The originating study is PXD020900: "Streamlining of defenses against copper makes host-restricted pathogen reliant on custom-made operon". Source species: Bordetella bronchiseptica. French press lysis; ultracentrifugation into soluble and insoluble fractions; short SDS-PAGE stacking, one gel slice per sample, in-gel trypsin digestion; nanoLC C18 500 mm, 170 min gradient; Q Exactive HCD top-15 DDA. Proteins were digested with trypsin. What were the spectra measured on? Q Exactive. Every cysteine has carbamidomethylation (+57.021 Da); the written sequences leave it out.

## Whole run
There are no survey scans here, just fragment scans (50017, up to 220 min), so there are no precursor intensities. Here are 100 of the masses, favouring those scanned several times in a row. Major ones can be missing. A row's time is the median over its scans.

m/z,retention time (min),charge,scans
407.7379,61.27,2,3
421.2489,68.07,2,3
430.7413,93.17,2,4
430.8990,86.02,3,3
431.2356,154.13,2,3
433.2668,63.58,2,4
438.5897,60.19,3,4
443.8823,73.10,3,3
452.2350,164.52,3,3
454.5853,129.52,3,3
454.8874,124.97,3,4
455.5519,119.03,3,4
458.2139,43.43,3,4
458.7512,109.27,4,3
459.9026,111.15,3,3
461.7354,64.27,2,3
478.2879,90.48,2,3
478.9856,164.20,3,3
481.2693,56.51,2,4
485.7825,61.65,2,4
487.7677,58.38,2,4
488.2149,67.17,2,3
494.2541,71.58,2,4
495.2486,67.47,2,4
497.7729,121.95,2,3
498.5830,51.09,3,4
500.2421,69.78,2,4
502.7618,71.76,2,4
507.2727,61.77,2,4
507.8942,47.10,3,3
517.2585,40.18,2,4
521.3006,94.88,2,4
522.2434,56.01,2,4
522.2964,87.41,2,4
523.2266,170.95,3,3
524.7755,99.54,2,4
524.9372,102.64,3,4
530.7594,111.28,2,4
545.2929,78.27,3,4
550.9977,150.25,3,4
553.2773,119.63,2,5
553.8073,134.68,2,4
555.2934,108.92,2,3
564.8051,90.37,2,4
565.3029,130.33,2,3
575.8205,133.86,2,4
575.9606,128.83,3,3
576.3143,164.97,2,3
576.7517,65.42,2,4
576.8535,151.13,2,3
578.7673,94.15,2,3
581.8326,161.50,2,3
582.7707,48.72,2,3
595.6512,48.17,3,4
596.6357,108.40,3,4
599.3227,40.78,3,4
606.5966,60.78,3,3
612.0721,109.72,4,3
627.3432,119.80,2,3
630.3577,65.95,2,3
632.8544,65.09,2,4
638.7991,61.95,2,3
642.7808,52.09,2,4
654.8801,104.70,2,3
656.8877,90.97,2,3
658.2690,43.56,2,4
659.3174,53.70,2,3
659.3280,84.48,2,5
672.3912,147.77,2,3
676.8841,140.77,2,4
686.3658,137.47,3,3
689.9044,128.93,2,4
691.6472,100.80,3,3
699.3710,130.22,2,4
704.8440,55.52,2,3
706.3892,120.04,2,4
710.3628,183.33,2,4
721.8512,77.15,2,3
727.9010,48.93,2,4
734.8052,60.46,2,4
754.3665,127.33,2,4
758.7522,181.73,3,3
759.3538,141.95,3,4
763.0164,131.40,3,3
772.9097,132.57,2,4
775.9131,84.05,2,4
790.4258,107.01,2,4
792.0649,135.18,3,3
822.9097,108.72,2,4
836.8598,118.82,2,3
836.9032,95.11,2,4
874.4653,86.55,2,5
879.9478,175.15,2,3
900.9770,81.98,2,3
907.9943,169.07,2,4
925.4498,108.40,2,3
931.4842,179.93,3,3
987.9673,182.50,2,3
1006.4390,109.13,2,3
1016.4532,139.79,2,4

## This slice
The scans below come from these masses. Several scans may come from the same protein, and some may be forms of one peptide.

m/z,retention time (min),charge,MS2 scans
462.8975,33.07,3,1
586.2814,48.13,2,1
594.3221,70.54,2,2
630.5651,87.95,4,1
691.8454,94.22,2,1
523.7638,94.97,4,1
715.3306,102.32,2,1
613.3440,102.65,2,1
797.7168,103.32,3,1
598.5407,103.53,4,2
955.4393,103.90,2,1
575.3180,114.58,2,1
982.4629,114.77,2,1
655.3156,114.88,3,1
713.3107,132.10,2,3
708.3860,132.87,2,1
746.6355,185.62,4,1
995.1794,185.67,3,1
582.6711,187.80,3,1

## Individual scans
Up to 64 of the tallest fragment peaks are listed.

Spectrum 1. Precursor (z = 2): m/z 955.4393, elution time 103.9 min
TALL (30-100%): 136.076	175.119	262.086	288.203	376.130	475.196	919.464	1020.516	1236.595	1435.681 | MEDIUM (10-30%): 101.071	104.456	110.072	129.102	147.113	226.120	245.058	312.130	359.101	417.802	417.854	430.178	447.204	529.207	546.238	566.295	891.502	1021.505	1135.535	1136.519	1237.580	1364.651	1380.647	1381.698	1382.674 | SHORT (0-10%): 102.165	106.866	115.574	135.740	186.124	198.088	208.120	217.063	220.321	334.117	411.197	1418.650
Candidates:
1. M(+15.99)NNVAQTDTPQQYDLR - 99%
From: MarR-family transcriptional regulator (BB3221, A0A0H3LP65)
Peak labels:
101.071 immonium Q
136.076 immonium Y
175.119 y(1)
198.088 b(2)-64
226.120 PQ internal
245.058 b(2)-17
262.086 b(2)
288.203 y(2)
312.130 b(3)-64
359.101 b(3)-17
376.130 b(3)
411.197 b(4)-64
447.204 a(4)
475.196 b(4)
529.207 b(5)-17
546.238 b(5)
566.295 y(4)
919.464 y(7)
1020.516 y(8)
1135.535 y(9)
1236.595 y(10)
1364.651 y(11)
1418.650 y(12)-17
1435.681 y(12)

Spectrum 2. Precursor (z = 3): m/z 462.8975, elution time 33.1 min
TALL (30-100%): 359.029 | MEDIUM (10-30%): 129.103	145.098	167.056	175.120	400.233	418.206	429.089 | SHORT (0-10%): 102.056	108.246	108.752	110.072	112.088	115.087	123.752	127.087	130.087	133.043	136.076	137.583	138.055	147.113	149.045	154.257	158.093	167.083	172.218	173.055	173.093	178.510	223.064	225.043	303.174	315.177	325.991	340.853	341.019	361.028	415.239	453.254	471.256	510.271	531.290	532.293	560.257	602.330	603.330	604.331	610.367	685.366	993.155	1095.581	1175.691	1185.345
Candidates:
1. SKSPALENCPQR - 90%
From: Small ribosomal subunit protein uS12 (rpsL, Q7WRC9)
Peak labels:
102.056 immonium E
112.088 immonium R-17
133.043 immonium C(cam)
158.093 y(1)-17
175.120 y(1)
303.174 y(2)
400.233 y(3)
453.254 b(5)-18
471.256 b(5)
560.257 y(4)

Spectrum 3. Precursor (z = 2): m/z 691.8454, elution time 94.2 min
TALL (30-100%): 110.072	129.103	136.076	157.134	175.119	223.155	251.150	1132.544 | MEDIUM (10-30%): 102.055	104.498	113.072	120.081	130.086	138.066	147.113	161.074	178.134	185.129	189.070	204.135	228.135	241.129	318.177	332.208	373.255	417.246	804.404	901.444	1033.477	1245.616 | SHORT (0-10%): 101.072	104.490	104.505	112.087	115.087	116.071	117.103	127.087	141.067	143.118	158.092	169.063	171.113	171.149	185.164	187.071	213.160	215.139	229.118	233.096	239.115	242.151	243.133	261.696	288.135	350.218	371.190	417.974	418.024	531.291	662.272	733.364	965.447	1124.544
Candidates:
1. HLVNDAGMGDVVR - 99%
From: Low molecular weight phosphotyrosine protein phosphatase (L490_2059, A0ABR4R9Q9)
Peak labels:
110.072 immonium H
112.087 immonium R-17
158.092 y(1)-17
175.119 y(1)
223.155 a(2)
251.150 b(2)
332.208 b(3)-18
350.218 b(3)
371.190 GDVV internal
373.255 y(3)
733.364 y(7)
804.404 y(8)
1033.477 y(10)
1132.544 y(11)
1245.616 y(12)

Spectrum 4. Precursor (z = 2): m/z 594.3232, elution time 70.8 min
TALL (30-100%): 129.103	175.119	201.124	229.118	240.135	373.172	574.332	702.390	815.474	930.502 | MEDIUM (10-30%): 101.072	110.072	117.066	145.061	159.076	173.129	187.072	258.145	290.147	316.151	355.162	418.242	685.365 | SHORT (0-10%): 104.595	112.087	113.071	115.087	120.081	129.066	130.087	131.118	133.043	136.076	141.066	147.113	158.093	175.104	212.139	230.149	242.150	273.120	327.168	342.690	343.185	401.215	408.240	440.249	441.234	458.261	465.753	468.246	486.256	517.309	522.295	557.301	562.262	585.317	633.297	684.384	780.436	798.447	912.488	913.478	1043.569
Candidates:
1. GSLDLQGVKDR - 99%
From: Small ribosomal subunit protein uS12 (rpsL, Q7WRC9)
Peak labels:
101.072 immonium Q
112.087 immonium R-17
117.066 a(2)
145.061 b(2)
158.093 y(1)-17
173.129 SL-28 internal
175.119 y(1)
201.124 SL internal
229.118 LD internal
230.149 a(3)
240.135 b(3)-18
242.150 LQ internal
258.145 b(3)
273.120 y(2)-17
290.147 y(2)
316.151 SLD internal
342.690 y(6)-18^2
343.185 y(6)-17^2
355.162 b(4)-18
373.172 b(4)
401.215 y(3)-17
408.240 y(7)^2
418.242 y(3)
458.261 a(5)
465.753 y(8)^2
468.246 b(5)-18
486.256 b(5)
517.309 y(4)
522.295 y(9)^2
557.301 y(5)-17
574.332 y(5)
585.317 p-18^2
684.384 y(6)-18
685.365 y(6)-17
702.390 y(6)
798.447 y(7)-17
815.474 y(7)
912.488 y(8)-18
913.478 y(8)-17
930.502 y(8)

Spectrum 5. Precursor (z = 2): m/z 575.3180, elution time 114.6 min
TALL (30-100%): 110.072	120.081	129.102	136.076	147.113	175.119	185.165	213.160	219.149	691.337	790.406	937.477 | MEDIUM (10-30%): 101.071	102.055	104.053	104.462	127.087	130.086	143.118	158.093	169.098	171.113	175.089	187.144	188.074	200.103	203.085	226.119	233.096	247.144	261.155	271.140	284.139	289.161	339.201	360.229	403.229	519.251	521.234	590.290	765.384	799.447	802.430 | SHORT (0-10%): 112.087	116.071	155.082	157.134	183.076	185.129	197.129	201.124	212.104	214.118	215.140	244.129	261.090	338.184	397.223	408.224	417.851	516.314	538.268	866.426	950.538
Candidates:
1. IVFVTATEGGR - 99%
From: MarR-family transcriptional regulator (BB3221, A0A0H3LP65)
Peak labels:
102.055 immonium E
112.087 immonium R-17
120.081 immonium F
158.093 y(1)-17
175.119 y(1)
185.165 a(2)
213.160 b(2)
289.161 y(3)
360.229 b(3)
519.251 y(5)
590.290 y(6)
691.337 y(7)
790.406 y(8)
937.477 y(9)

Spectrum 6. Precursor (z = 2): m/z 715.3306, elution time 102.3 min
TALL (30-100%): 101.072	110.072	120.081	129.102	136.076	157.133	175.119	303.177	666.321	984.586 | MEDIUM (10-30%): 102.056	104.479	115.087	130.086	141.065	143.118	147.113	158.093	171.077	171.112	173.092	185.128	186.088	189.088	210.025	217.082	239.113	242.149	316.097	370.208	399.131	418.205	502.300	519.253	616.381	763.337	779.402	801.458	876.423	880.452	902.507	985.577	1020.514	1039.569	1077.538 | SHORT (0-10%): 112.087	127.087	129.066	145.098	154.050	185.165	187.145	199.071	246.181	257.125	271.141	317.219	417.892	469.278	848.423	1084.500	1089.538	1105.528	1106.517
Candidates: unknown
Seems to contain ions of: SEQGM(+15.99)TLFTDAGR (2+), giving y(1) 175.119, b(2) 217.082, y(3) 303.177, y(4) 418.205, y(5) 519.253, y(6) 666.321, y(7) 779.402, y(8) 880.452

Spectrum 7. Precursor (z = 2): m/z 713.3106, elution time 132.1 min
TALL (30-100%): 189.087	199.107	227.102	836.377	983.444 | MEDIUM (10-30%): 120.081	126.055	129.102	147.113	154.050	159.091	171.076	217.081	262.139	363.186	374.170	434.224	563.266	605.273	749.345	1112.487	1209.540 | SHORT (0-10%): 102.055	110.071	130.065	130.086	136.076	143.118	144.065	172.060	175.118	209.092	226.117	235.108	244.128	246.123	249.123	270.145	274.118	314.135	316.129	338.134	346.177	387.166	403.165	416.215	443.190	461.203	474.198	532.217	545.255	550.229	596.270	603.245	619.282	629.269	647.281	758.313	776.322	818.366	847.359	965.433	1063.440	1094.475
Candidates:
1. SEPEFSWEATDK - 99%
From: S-adenosylmethionine synthase (metK, Q7WQX8)
Peak labels:
102.055 immonium E
120.081 immonium F
129.102 y(1)-18
130.086 y(1)-17
147.113 y(1)
159.091 immonium W
189.087 a(2)
199.107 EP-28 internal
209.092 EP-18 internal
217.081 b(2)
227.102 EP internal
235.108 FS internal
244.128 y(2)-18
246.123 SW-28 internal
262.139 y(2)
274.118 SW internal
314.135 b(3)
316.129 WE internal
363.186 y(3)
374.170 PEF internal
387.166 WEA internal
416.215 y(4)-18
434.224 y(4)
461.203 PEFS internal
474.198 SWEA internal
545.255 y(5)-18
550.229 EFSW internal
563.266 y(5)
596.270 y(10)-18^2
605.273 y(10)^2
647.281 PEFSW internal
749.345 y(6)
776.322 PEFSWE internal
818.366 y(7)-18
836.377 y(7)
965.433 y(8)-18
983.444 y(8)
1063.440 b(9)
1094.475 y(9)-18
1112.487 y(9)
1209.540 y(10)

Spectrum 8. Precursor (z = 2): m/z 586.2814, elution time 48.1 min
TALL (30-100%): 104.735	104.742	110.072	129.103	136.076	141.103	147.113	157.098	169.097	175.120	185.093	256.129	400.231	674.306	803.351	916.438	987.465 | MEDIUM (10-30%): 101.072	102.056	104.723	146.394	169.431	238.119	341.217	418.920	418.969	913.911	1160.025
Relative to scan 2, this peptide measures about 215.12 Da lighter. Shared peaks include scan 2's y(1) and y(3). Moved by the same mass: scan 2's b(5) to 256.129 (b(3) here).
Candidates:
1. SPALENCPQR - 99%
From: Small ribosomal subunit protein uS12 (rpsL, Q7WRC9)
Peak labels:
101.072 immonium Q
102.056 immonium E
141.103 PA-28 internal
157.098 a(2)
169.097 PA internal
175.120 y(1)
185.093 b(2)
238.119 b(3)-18
256.129 b(3)
400.231 y(3)
674.306 y(5)
803.351 y(6)
916.438 y(7)
987.465 y(8)

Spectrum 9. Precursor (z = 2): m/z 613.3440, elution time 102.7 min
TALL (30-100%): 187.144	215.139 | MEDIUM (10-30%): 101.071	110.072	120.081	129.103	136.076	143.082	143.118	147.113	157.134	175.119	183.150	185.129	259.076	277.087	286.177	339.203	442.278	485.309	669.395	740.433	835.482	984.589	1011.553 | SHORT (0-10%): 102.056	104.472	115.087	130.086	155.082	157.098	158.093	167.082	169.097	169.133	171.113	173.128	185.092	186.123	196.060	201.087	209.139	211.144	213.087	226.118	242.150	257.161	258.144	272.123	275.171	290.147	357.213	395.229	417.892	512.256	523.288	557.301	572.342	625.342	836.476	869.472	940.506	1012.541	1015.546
Candidates:
1. TLAAEAPSPLQK - 99%
From: MarR-family transcriptional regulator (BB3221, A0A0H3LP65)
Peak labels:
101.071 immonium Q
102.056 immonium E
115.087 AA-28 internal
129.103 y(1)-18
130.086 y(1)-17
143.082 AA internal
147.113 y(1)
157.098 PS-28 internal
157.134 LA-28 internal
167.082 PS-18 internal
169.097 AP internal
183.150 PL-28 internal
185.092 PS internal
185.129 LA internal
187.144 a(2)
201.087 AE internal
211.144 PL internal
215.139 b(2)
242.150 LQ internal
257.161 y(2)-18
258.144 y(2)-17
272.123 AAE internal
275.171 y(2)
286.177 b(3)
339.203 b(4)-18
357.213 b(4)
395.229 PSPL internal
485.309 y(4)
523.288 PSPLQ internal
557.301 b(6)
572.342 y(5)
669.395 y(6)
740.433 y(7)
869.472 y(8)
940.506 y(9)
1011.553 y(10)

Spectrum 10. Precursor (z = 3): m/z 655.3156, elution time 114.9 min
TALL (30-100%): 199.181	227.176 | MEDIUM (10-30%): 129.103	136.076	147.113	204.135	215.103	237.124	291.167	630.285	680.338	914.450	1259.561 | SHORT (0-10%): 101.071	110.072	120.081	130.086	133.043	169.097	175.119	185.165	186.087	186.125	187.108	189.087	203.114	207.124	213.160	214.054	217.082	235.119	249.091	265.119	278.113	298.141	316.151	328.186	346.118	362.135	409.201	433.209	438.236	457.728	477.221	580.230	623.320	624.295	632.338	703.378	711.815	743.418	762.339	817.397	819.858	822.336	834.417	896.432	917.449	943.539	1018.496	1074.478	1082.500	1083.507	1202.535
Candidates:
1. IIVDTYGGACPHGGGAFSGK - 99%
From: S-adenosylmethionine synthase (metK, Q7WQX8)
Peak labels:
110.072 immonium H
120.081 immonium F
129.103 y(1)-18
130.086 y(1)-17
133.043 immonium C(cam)
136.076 immonium Y
147.113 y(1)
185.165 IV-28 internal
186.087 GGA internal
186.125 y(2)-18
187.108 y(2)-17
189.087 DT-28 internal
199.181 a(2)
204.135 y(2)
207.124 PH-28 internal
213.160 IV internal
215.103 VD internal
217.082 DT internal
227.176 b(2)
235.119 PH internal
237.124 TY-28 internal
265.119 TY internal
278.113 YGG internal
291.167 y(3)
298.141 VDT-18 internal
316.151 VDT internal
328.186 IVD internal
346.118 GGAC internal
409.201 y(9)^2
438.236 y(4)
457.728 y(10)^2
477.221 PHGGGA internal
623.320 y(7)
630.285 y(14)^2
680.338 y(8)
711.815 y(15)^2
762.339 y(16)^2
817.397 y(9)
819.858 y(17)^2
896.432 y(10)-18
914.450 y(10)
1074.478 y(11)
1202.535 y(13)
1259.561 y(14)
Looks chimeric with: IITM(+15.99)MAGAESIR (2+), giving y(1) 175.119, y(6) 632.338, y(7) 703.378, y(8) 834.417, y(10) 1082.500

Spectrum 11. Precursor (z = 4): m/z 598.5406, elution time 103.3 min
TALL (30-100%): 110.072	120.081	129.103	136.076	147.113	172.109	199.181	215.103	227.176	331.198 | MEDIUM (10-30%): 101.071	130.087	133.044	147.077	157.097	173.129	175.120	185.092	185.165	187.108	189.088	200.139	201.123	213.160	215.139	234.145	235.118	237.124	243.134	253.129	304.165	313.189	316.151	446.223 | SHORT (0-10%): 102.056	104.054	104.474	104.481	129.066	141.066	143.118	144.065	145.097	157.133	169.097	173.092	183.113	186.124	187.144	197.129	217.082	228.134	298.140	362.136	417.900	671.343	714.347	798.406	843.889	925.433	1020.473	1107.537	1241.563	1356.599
Relative to scan 10, the neutral mass is about 427.21 Da heavier. Shared peaks include scan 10's b(2) and y(1). Shifted by that mass, divided by the ion's charge: that scan's y(8) to 1107.537 (y(12) here), y(14)^2 to 843.889 (y(18)^2 here), y(15)^2 to 925.433 (y(19)^2 here).
Candidates:
1. IIVDTYGGACPHGGGAFSGKDPSK - 90%
From: S-adenosylmethionine synthase (metK, Q7WQX8)
Peak labels:
101.071 GA-28 internal
110.072 immonium H
120.081 immonium F
129.066 GA internal
129.103 y(1)-18
130.087 y(1)-17
133.044 immonium C(cam)
136.076 immonium Y
147.113 y(1)
157.097 y(3)-18^2
185.092 PS internal
185.165 IV-28 internal
186.124 GK internal
189.088 DT-28 internal
199.181 a(2)
213.160 IV internal
215.103 y(4)-17^2
217.082 DT internal
227.176 b(2)
234.145 y(2)
235.118 PH internal
298.140 VDT-18 internal
313.189 y(3)-18
316.151 VDT internal
331.198 y(3)
446.223 y(4)
843.889 y(18)^2
925.433 y(19)^2
1107.537 y(12)

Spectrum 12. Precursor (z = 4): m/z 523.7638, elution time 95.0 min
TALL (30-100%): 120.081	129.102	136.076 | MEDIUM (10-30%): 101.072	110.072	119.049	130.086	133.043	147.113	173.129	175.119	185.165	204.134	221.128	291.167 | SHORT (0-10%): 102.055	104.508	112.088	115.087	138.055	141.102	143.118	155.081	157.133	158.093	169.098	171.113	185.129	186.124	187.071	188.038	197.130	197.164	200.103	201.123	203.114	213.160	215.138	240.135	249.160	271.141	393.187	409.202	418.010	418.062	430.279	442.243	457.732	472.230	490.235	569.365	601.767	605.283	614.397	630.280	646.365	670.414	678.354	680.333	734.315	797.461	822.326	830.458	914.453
Against scan 10, this peptide measures about 128.10 Da heavier. Shared peaks include that scan's y(1), y(2), y(3), y(8), y(9)^2, y(10), y(10)^2 and y(14)^2.
Candidates:
1. KIIVDTYGGACPHGGGAFSGK - 99%
From: S-adenosylmethionine synthase (metK, Q7WQX8)
Peak labels:
110.072 immonium H
120.081 immonium F
129.102 y(1)-18
130.086 y(1)-17
133.043 immonium C(cam)
136.076 immonium Y
147.113 y(1)
185.165 IV-28 internal
186.124 y(2)-18
204.134 y(2)
213.160 IV internal
291.167 y(3)
409.202 y(9)^2
457.732 y(10)^2
569.365 b(5)
601.767 y(13)^2
630.280 y(14)^2
670.414 b(6)
680.333 y(8)
914.453 y(10)

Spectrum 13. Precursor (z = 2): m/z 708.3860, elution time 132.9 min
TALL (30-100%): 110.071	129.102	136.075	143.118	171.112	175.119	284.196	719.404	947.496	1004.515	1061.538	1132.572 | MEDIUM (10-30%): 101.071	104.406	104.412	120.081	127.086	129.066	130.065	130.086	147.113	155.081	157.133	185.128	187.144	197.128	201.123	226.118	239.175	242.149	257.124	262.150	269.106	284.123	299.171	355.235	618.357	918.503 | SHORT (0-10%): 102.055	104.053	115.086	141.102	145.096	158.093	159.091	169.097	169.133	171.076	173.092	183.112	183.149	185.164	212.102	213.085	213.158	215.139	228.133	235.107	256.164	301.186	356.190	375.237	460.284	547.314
Candidates:
1. AVIAGGPMTATAISR - 99%
From: MarR-family transcriptional regulator (BB3221, A0A0H3LP65)
Peak labels:
101.071 AG-28 internal
104.053 immonium M
127.086 GP-28 internal
129.066 AG internal
143.118 a(2)
145.096 TA-28 internal
155.081 GP internal
157.133 IA-28 internal
158.093 y(1)-17
171.112 b(2)
173.092 TA internal
175.119 y(1)
183.112 IS-18 internal
185.128 IA internal
185.164 VI-28 internal
201.123 IS internal
212.102 GGP internal
213.158 VI internal
242.149 IAG internal
262.150 y(2)
284.196 b(3)
299.171 IAGG internal
355.235 b(4)
375.237 y(3)
547.314 y(5)
618.357 y(6)
719.404 y(7)
947.496 y(9)
1004.515 y(10)
1061.538 y(11)
1132.572 y(12)

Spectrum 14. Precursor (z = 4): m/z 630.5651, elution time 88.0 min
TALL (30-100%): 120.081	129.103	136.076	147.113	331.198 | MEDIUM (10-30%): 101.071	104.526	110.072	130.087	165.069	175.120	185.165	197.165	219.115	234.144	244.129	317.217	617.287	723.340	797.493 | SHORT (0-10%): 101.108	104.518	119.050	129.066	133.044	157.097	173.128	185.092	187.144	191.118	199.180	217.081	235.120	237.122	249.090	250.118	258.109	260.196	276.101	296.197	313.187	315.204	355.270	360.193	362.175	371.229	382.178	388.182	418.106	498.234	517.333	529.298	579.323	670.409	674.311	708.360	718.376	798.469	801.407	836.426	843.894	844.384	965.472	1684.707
Against scan 11, the neutral mass is about 128.10 Da heavier. Shared peaks include scan 11's y(1), y(2), y(3) and y(18)^2. Moved by the same mass: that scan's b(2) to 355.270 (b(3) here).
Candidates:
1. KIIVDTYGGACPHGGGAFSGKDPSK - 90%
From: S-adenosylmethionine synthase (metK, Q7WQX8)
Peak labels:
101.108 a(1)
110.072 immonium H
120.081 immonium F
129.103 y(1)-18
130.087 y(1)-17
133.044 immonium C(cam)
136.076 immonium Y
147.113 y(1)
157.097 y(3)-18^2
234.144 y(2)
313.187 y(3)-18
331.198 y(3)
355.270 b(3)
388.182 SGKD internal
617.287 y(19)^3
670.409 b(6)
718.376 y(7)
843.894 y(18)^2

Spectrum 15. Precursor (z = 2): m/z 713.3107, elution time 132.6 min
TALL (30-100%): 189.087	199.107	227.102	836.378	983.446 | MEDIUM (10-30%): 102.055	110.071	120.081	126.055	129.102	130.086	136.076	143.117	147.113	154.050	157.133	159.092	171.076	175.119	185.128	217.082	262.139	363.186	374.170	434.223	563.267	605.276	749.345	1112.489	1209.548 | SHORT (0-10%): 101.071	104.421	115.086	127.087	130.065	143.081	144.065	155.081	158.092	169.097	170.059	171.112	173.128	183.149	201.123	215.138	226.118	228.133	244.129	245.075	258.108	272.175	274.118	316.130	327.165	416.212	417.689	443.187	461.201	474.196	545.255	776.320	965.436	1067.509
The same precursor as scan 7. The peaks in common include scan 7's y(4), y(5), y(6), y(7), y(8), y(9), y(10) and y(10)^2.
Candidates:
1. SEPEFSWEATDK - 99%
From: S-adenosylmethionine synthase (metK, Q7WQX8)
Peak labels:
102.055 immonium E
120.081 immonium F
129.102 y(1)-18
130.086 y(1)-17
147.113 y(1)
159.092 immonium W
189.087 a(2)
199.107 EP-28 internal
217.082 b(2)
227.102 EP internal
244.129 y(2)-18
262.139 y(2)
274.118 SW internal
316.130 WE internal
363.186 y(3)
374.170 PEF internal
416.212 y(4)-18
434.223 y(4)
461.201 PEFS internal
474.196 SWEA internal
545.255 y(5)-18
563.267 y(5)
605.276 y(10)^2
749.345 y(6)
776.320 PEFSWE internal
836.378 y(7)
965.436 y(8)-18
983.446 y(8)
1112.489 y(9)
1209.548 y(10)

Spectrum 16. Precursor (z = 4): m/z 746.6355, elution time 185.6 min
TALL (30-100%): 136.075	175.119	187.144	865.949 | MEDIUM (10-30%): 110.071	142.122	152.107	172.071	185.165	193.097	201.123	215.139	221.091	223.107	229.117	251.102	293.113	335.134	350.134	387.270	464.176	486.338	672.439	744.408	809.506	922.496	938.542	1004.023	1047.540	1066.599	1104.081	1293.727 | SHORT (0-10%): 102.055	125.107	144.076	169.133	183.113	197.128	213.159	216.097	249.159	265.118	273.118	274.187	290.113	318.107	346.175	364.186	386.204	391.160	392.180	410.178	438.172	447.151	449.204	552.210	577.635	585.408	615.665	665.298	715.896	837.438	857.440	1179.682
Candidates:
1. LTNGYEVISYIGGEGHNLQEHSVVLVR - 99%
From: Small ribosomal subunit protein uS12 (rpsL, Q7WRC9)
Peak labels:
102.055 immonium E
110.071 immonium H
136.075 immonium Y
144.076 NG-28 internal
172.071 NG internal
175.119 y(1)
183.113 IS-18 internal
185.165 VI-28 internal
187.144 a(2)
193.097 GY-28 internal
197.128 b(2)-18
201.123 IS internal
213.159 VI internal
215.139 b(2)
216.097 TN internal
221.091 GY internal
223.107 SY-28 internal
229.117 EV internal
251.102 SY internal
265.118 YE-28 internal
273.118 TNG internal
274.187 y(2)
293.113 YE internal
335.134 NGY internal
346.175 ISY-18 internal
350.134 GYE internal
364.186 ISY internal
386.204 b(4)
387.270 y(3)
392.180 YEV internal
438.172 EGHN internal
449.204 GYEV internal
464.176 NGYE internal
486.338 y(4)
577.635 y(16)^3
585.408 y(5)
672.439 y(6)
715.896 y(12)^2
744.408 y(13)^2
809.506 y(7)
837.438 y(15)^2
857.440 y(16)-17^2
865.949 y(16)^2
922.496 y(17)^2
938.542 y(8)
1004.023 y(18)^2
1047.540 y(19)^2
1066.599 y(9)
1104.081 y(20)^2
1179.682 y(10)
1293.727 y(11)

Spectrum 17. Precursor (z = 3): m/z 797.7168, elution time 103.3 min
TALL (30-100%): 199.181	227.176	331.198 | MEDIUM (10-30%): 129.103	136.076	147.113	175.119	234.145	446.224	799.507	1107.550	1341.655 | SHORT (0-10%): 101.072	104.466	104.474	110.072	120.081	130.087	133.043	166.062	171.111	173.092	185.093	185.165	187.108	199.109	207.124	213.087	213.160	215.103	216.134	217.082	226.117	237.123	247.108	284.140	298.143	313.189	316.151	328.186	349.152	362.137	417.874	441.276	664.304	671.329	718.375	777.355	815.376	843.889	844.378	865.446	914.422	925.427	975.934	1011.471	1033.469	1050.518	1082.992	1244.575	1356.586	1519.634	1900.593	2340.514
Same neutral mass as scan 11, in a different charge state and at about the same time. The peaks in common include scan 11's b(2), y(1), y(2), y(3), y(4), y(12), y(18)^2 and y(19)^2.
Candidates:
1. IIVDTYGGACPHGGGAFSGKDPSK - 99%
From: S-adenosylmethionine synthase (metK, Q7WQX8)
Peak labels:
110.072 immonium H
120.081 immonium F
129.103 y(1)-18
130.087 y(1)-17
133.043 immonium C(cam)
136.076 immonium Y
147.113 y(1)
185.093 PS internal
185.165 IV-28 internal
199.181 a(2)
213.087 DP internal
213.160 IV internal
215.103 y(4)-17^2
216.134 y(2)-18
217.082 DT internal
227.176 b(2)
234.145 y(2)
298.143 VDT-18 internal
313.189 y(3)-18
316.151 VDT internal
328.186 IVD internal
331.198 y(3)
349.152 YGGA internal
441.276 b(4)
446.224 y(4)
718.375 y(7)
815.376 y(17)^2
843.889 y(18)^2
865.446 y(8)
925.427 y(19)^2
975.934 y(20)^2
1033.469 y(21)^2
1050.518 y(11)
1082.992 y(22)^2
1107.550 y(12)
1341.655 y(14)

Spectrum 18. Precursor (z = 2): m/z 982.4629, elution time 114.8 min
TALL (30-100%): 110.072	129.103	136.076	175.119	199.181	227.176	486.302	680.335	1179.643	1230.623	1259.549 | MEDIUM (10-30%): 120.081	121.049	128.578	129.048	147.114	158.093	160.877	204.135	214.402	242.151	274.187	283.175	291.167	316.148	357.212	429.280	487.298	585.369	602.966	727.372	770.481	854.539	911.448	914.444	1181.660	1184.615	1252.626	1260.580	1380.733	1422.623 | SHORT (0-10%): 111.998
Same neutral mass as scan 10, at another charge and at about the same time. Shared peaks include scan 10's b(2), y(1), y(2), y(3), y(8), y(10) and y(14).
Candidates:
1. IIVDTYGGACPHGGGAFSGK - 90%
From: S-adenosylmethionine synthase (metK, Q7WQX8)
Peak labels:
110.072 immonium H
120.081 immonium F
129.103 y(1)-18
136.076 immonium Y
147.114 y(1)
199.181 a(2)
204.135 y(2)
227.176 b(2)
291.167 y(3)
316.148 VDT internal
680.335 y(8)
914.444 y(10)
1259.549 y(14)
1422.623 y(15)

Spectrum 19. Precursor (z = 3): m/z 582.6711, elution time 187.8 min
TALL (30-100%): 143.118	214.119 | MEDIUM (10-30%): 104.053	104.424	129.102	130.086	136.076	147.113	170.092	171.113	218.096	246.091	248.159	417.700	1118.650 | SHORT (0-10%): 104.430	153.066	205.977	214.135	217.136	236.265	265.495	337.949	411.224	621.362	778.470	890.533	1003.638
Candidates:
1. GIVNMLDLLRPIYTK - 99%
From: S-adenosylmethionine synthase (metK, Q7WQX8)
Peak labels:
104.053 immonium M
129.102 y(1)-18
130.086 y(1)-17
136.076 immonium Y
143.118 a(2)
147.113 y(1)
171.113 b(2)
214.119 VN internal
218.096 NM-28 internal
246.091 NM internal
248.159 y(2)
411.224 y(3)
621.362 y(5)
890.533 y(7)
1003.638 y(8)
1118.650 y(9)

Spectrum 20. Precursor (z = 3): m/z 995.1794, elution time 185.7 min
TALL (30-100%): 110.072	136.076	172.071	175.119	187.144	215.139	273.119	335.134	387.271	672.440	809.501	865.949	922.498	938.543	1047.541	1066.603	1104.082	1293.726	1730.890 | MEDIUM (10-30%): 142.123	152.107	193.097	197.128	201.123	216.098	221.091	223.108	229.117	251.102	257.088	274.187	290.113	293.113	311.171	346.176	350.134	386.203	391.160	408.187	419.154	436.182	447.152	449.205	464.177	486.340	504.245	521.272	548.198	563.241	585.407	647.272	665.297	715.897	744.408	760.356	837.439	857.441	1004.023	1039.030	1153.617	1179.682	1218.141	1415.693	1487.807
Same neutral mass as scan 16, at another charge and at about the same time. Recurring here: that scan's y(12)^2, y(13)^2, y(15)^2, y(16)^2, y(17)^2, y(18)^2, y(19)^2 and y(20)^2.
Candidates:
1. LTNGYEVISYIGGEGHNLQEHSVVLVR - 99%
From: Small ribosomal subunit protein uS12 (rpsL, Q7WRC9)
Peak labels:
110.072 immonium H
136.076 immonium Y
172.071 NG internal
175.119 y(1)
187.144 a(2)
193.097 GY-28 internal
197.128 b(2)-18
201.123 IS internal
215.139 b(2)
216.098 TN internal
221.091 GY internal
223.108 SY-28 internal
229.117 EV internal
251.102 SY internal
273.119 TNG internal
274.187 y(2)
293.113 YE internal
311.171 b(3)-18
335.134 NGY internal
350.134 GYE internal
386.203 b(4)
387.271 y(3)
436.182 TNGY internal
449.205 GYEV internal
464.177 NGYE internal
486.340 y(4)
585.407 y(5)
672.440 y(6)
715.897 y(12)^2
744.408 y(13)^2
760.356 b(7)-17
809.501 y(7)
837.439 y(15)^2
857.441 y(16)-17^2
865.949 y(16)^2
922.498 y(17)^2
938.543 y(8)
1004.023 y(18)^2
1039.030 y(19)-17^2
1047.541 y(19)^2
1066.603 y(9)
1104.082 y(20)^2
1153.617 y(21)^2
1179.682 y(10)
1218.141 y(22)^2
1293.726 y(11)
1487.807 y(13)
1730.890 y(16)

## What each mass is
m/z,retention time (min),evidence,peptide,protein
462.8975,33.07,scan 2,SKSPALENCPQR,rpsL
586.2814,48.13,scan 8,SPALENCPQR,rpsL
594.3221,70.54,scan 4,GSLDLQGVKDR,rpsL
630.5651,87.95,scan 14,KIIVDTYGGACPHGGGAFSGKDPSK,metK
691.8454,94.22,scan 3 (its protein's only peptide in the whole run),HLVNDAGMGDVVR,Low molecular weight phosphotyrosine protein phosphatase (A0ABR4R9Q9) (rests on one peptide)
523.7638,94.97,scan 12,KIIVDTYGGACPHGGGAFSGK,metK
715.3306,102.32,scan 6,not assigned,-
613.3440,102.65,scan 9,TLAAEAPSPLQK,MarR-family transcriptional regulator (A0A0H3LP65)
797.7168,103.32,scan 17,IIVDTYGGACPHGGGAFSGKDPSK,metK
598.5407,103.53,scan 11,IIVDTYGGACPHGGGAFSGKDPSK,metK
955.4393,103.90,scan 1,M(+15.99)NNVAQTDTPQQYDLR,MarR-family transcriptional regulator (A0A0H3LP65)
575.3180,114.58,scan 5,IVFVTATEGGR,MarR-family transcriptional regulator (A0A0H3LP65)
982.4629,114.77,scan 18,IIVDTYGGACPHGGGAFSGK,metK
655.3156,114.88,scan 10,IIVDTYGGACPHGGGAFSGK,metK
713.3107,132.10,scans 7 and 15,SEPEFSWEATDK,metK
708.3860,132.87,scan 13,AVIAGGPMTATAISR,MarR-family transcriptional regulator (A0A0H3LP65)
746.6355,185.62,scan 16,LTNGYEVISYIGGEGHNLQEHSVVLVR,rpsL
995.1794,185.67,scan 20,LTNGYEVISYIGGEGHNLQEHSVVLVR,rpsL
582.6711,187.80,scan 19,GIVNMLDLLRPIYTK,metK

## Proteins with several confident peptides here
- Scans 1, 5, 9 and 13: 4 peptides of MarR-family transcriptional regulator (BB3221, A0A0H3LP65). These scans cover residues 23-38, 73-87 and 120-142 of its 203 residues.
- Scans 2, 4, 8, 16 and 20: 4 peptides of Small ribosomal subunit protein uS12 (rpsL, Q7WRC9). These scans cover residues 19-30, 57-83 and 100-110 of its 125 residues.
- Scans 7, 10, 11, 12, 14, 15, 17, 18 and 19: 6 peptides of S-adenosylmethionine synthase (metK, Q7WQX8). These scans cover residues 250-274, 344-358 and 368-379 of its 387 residues.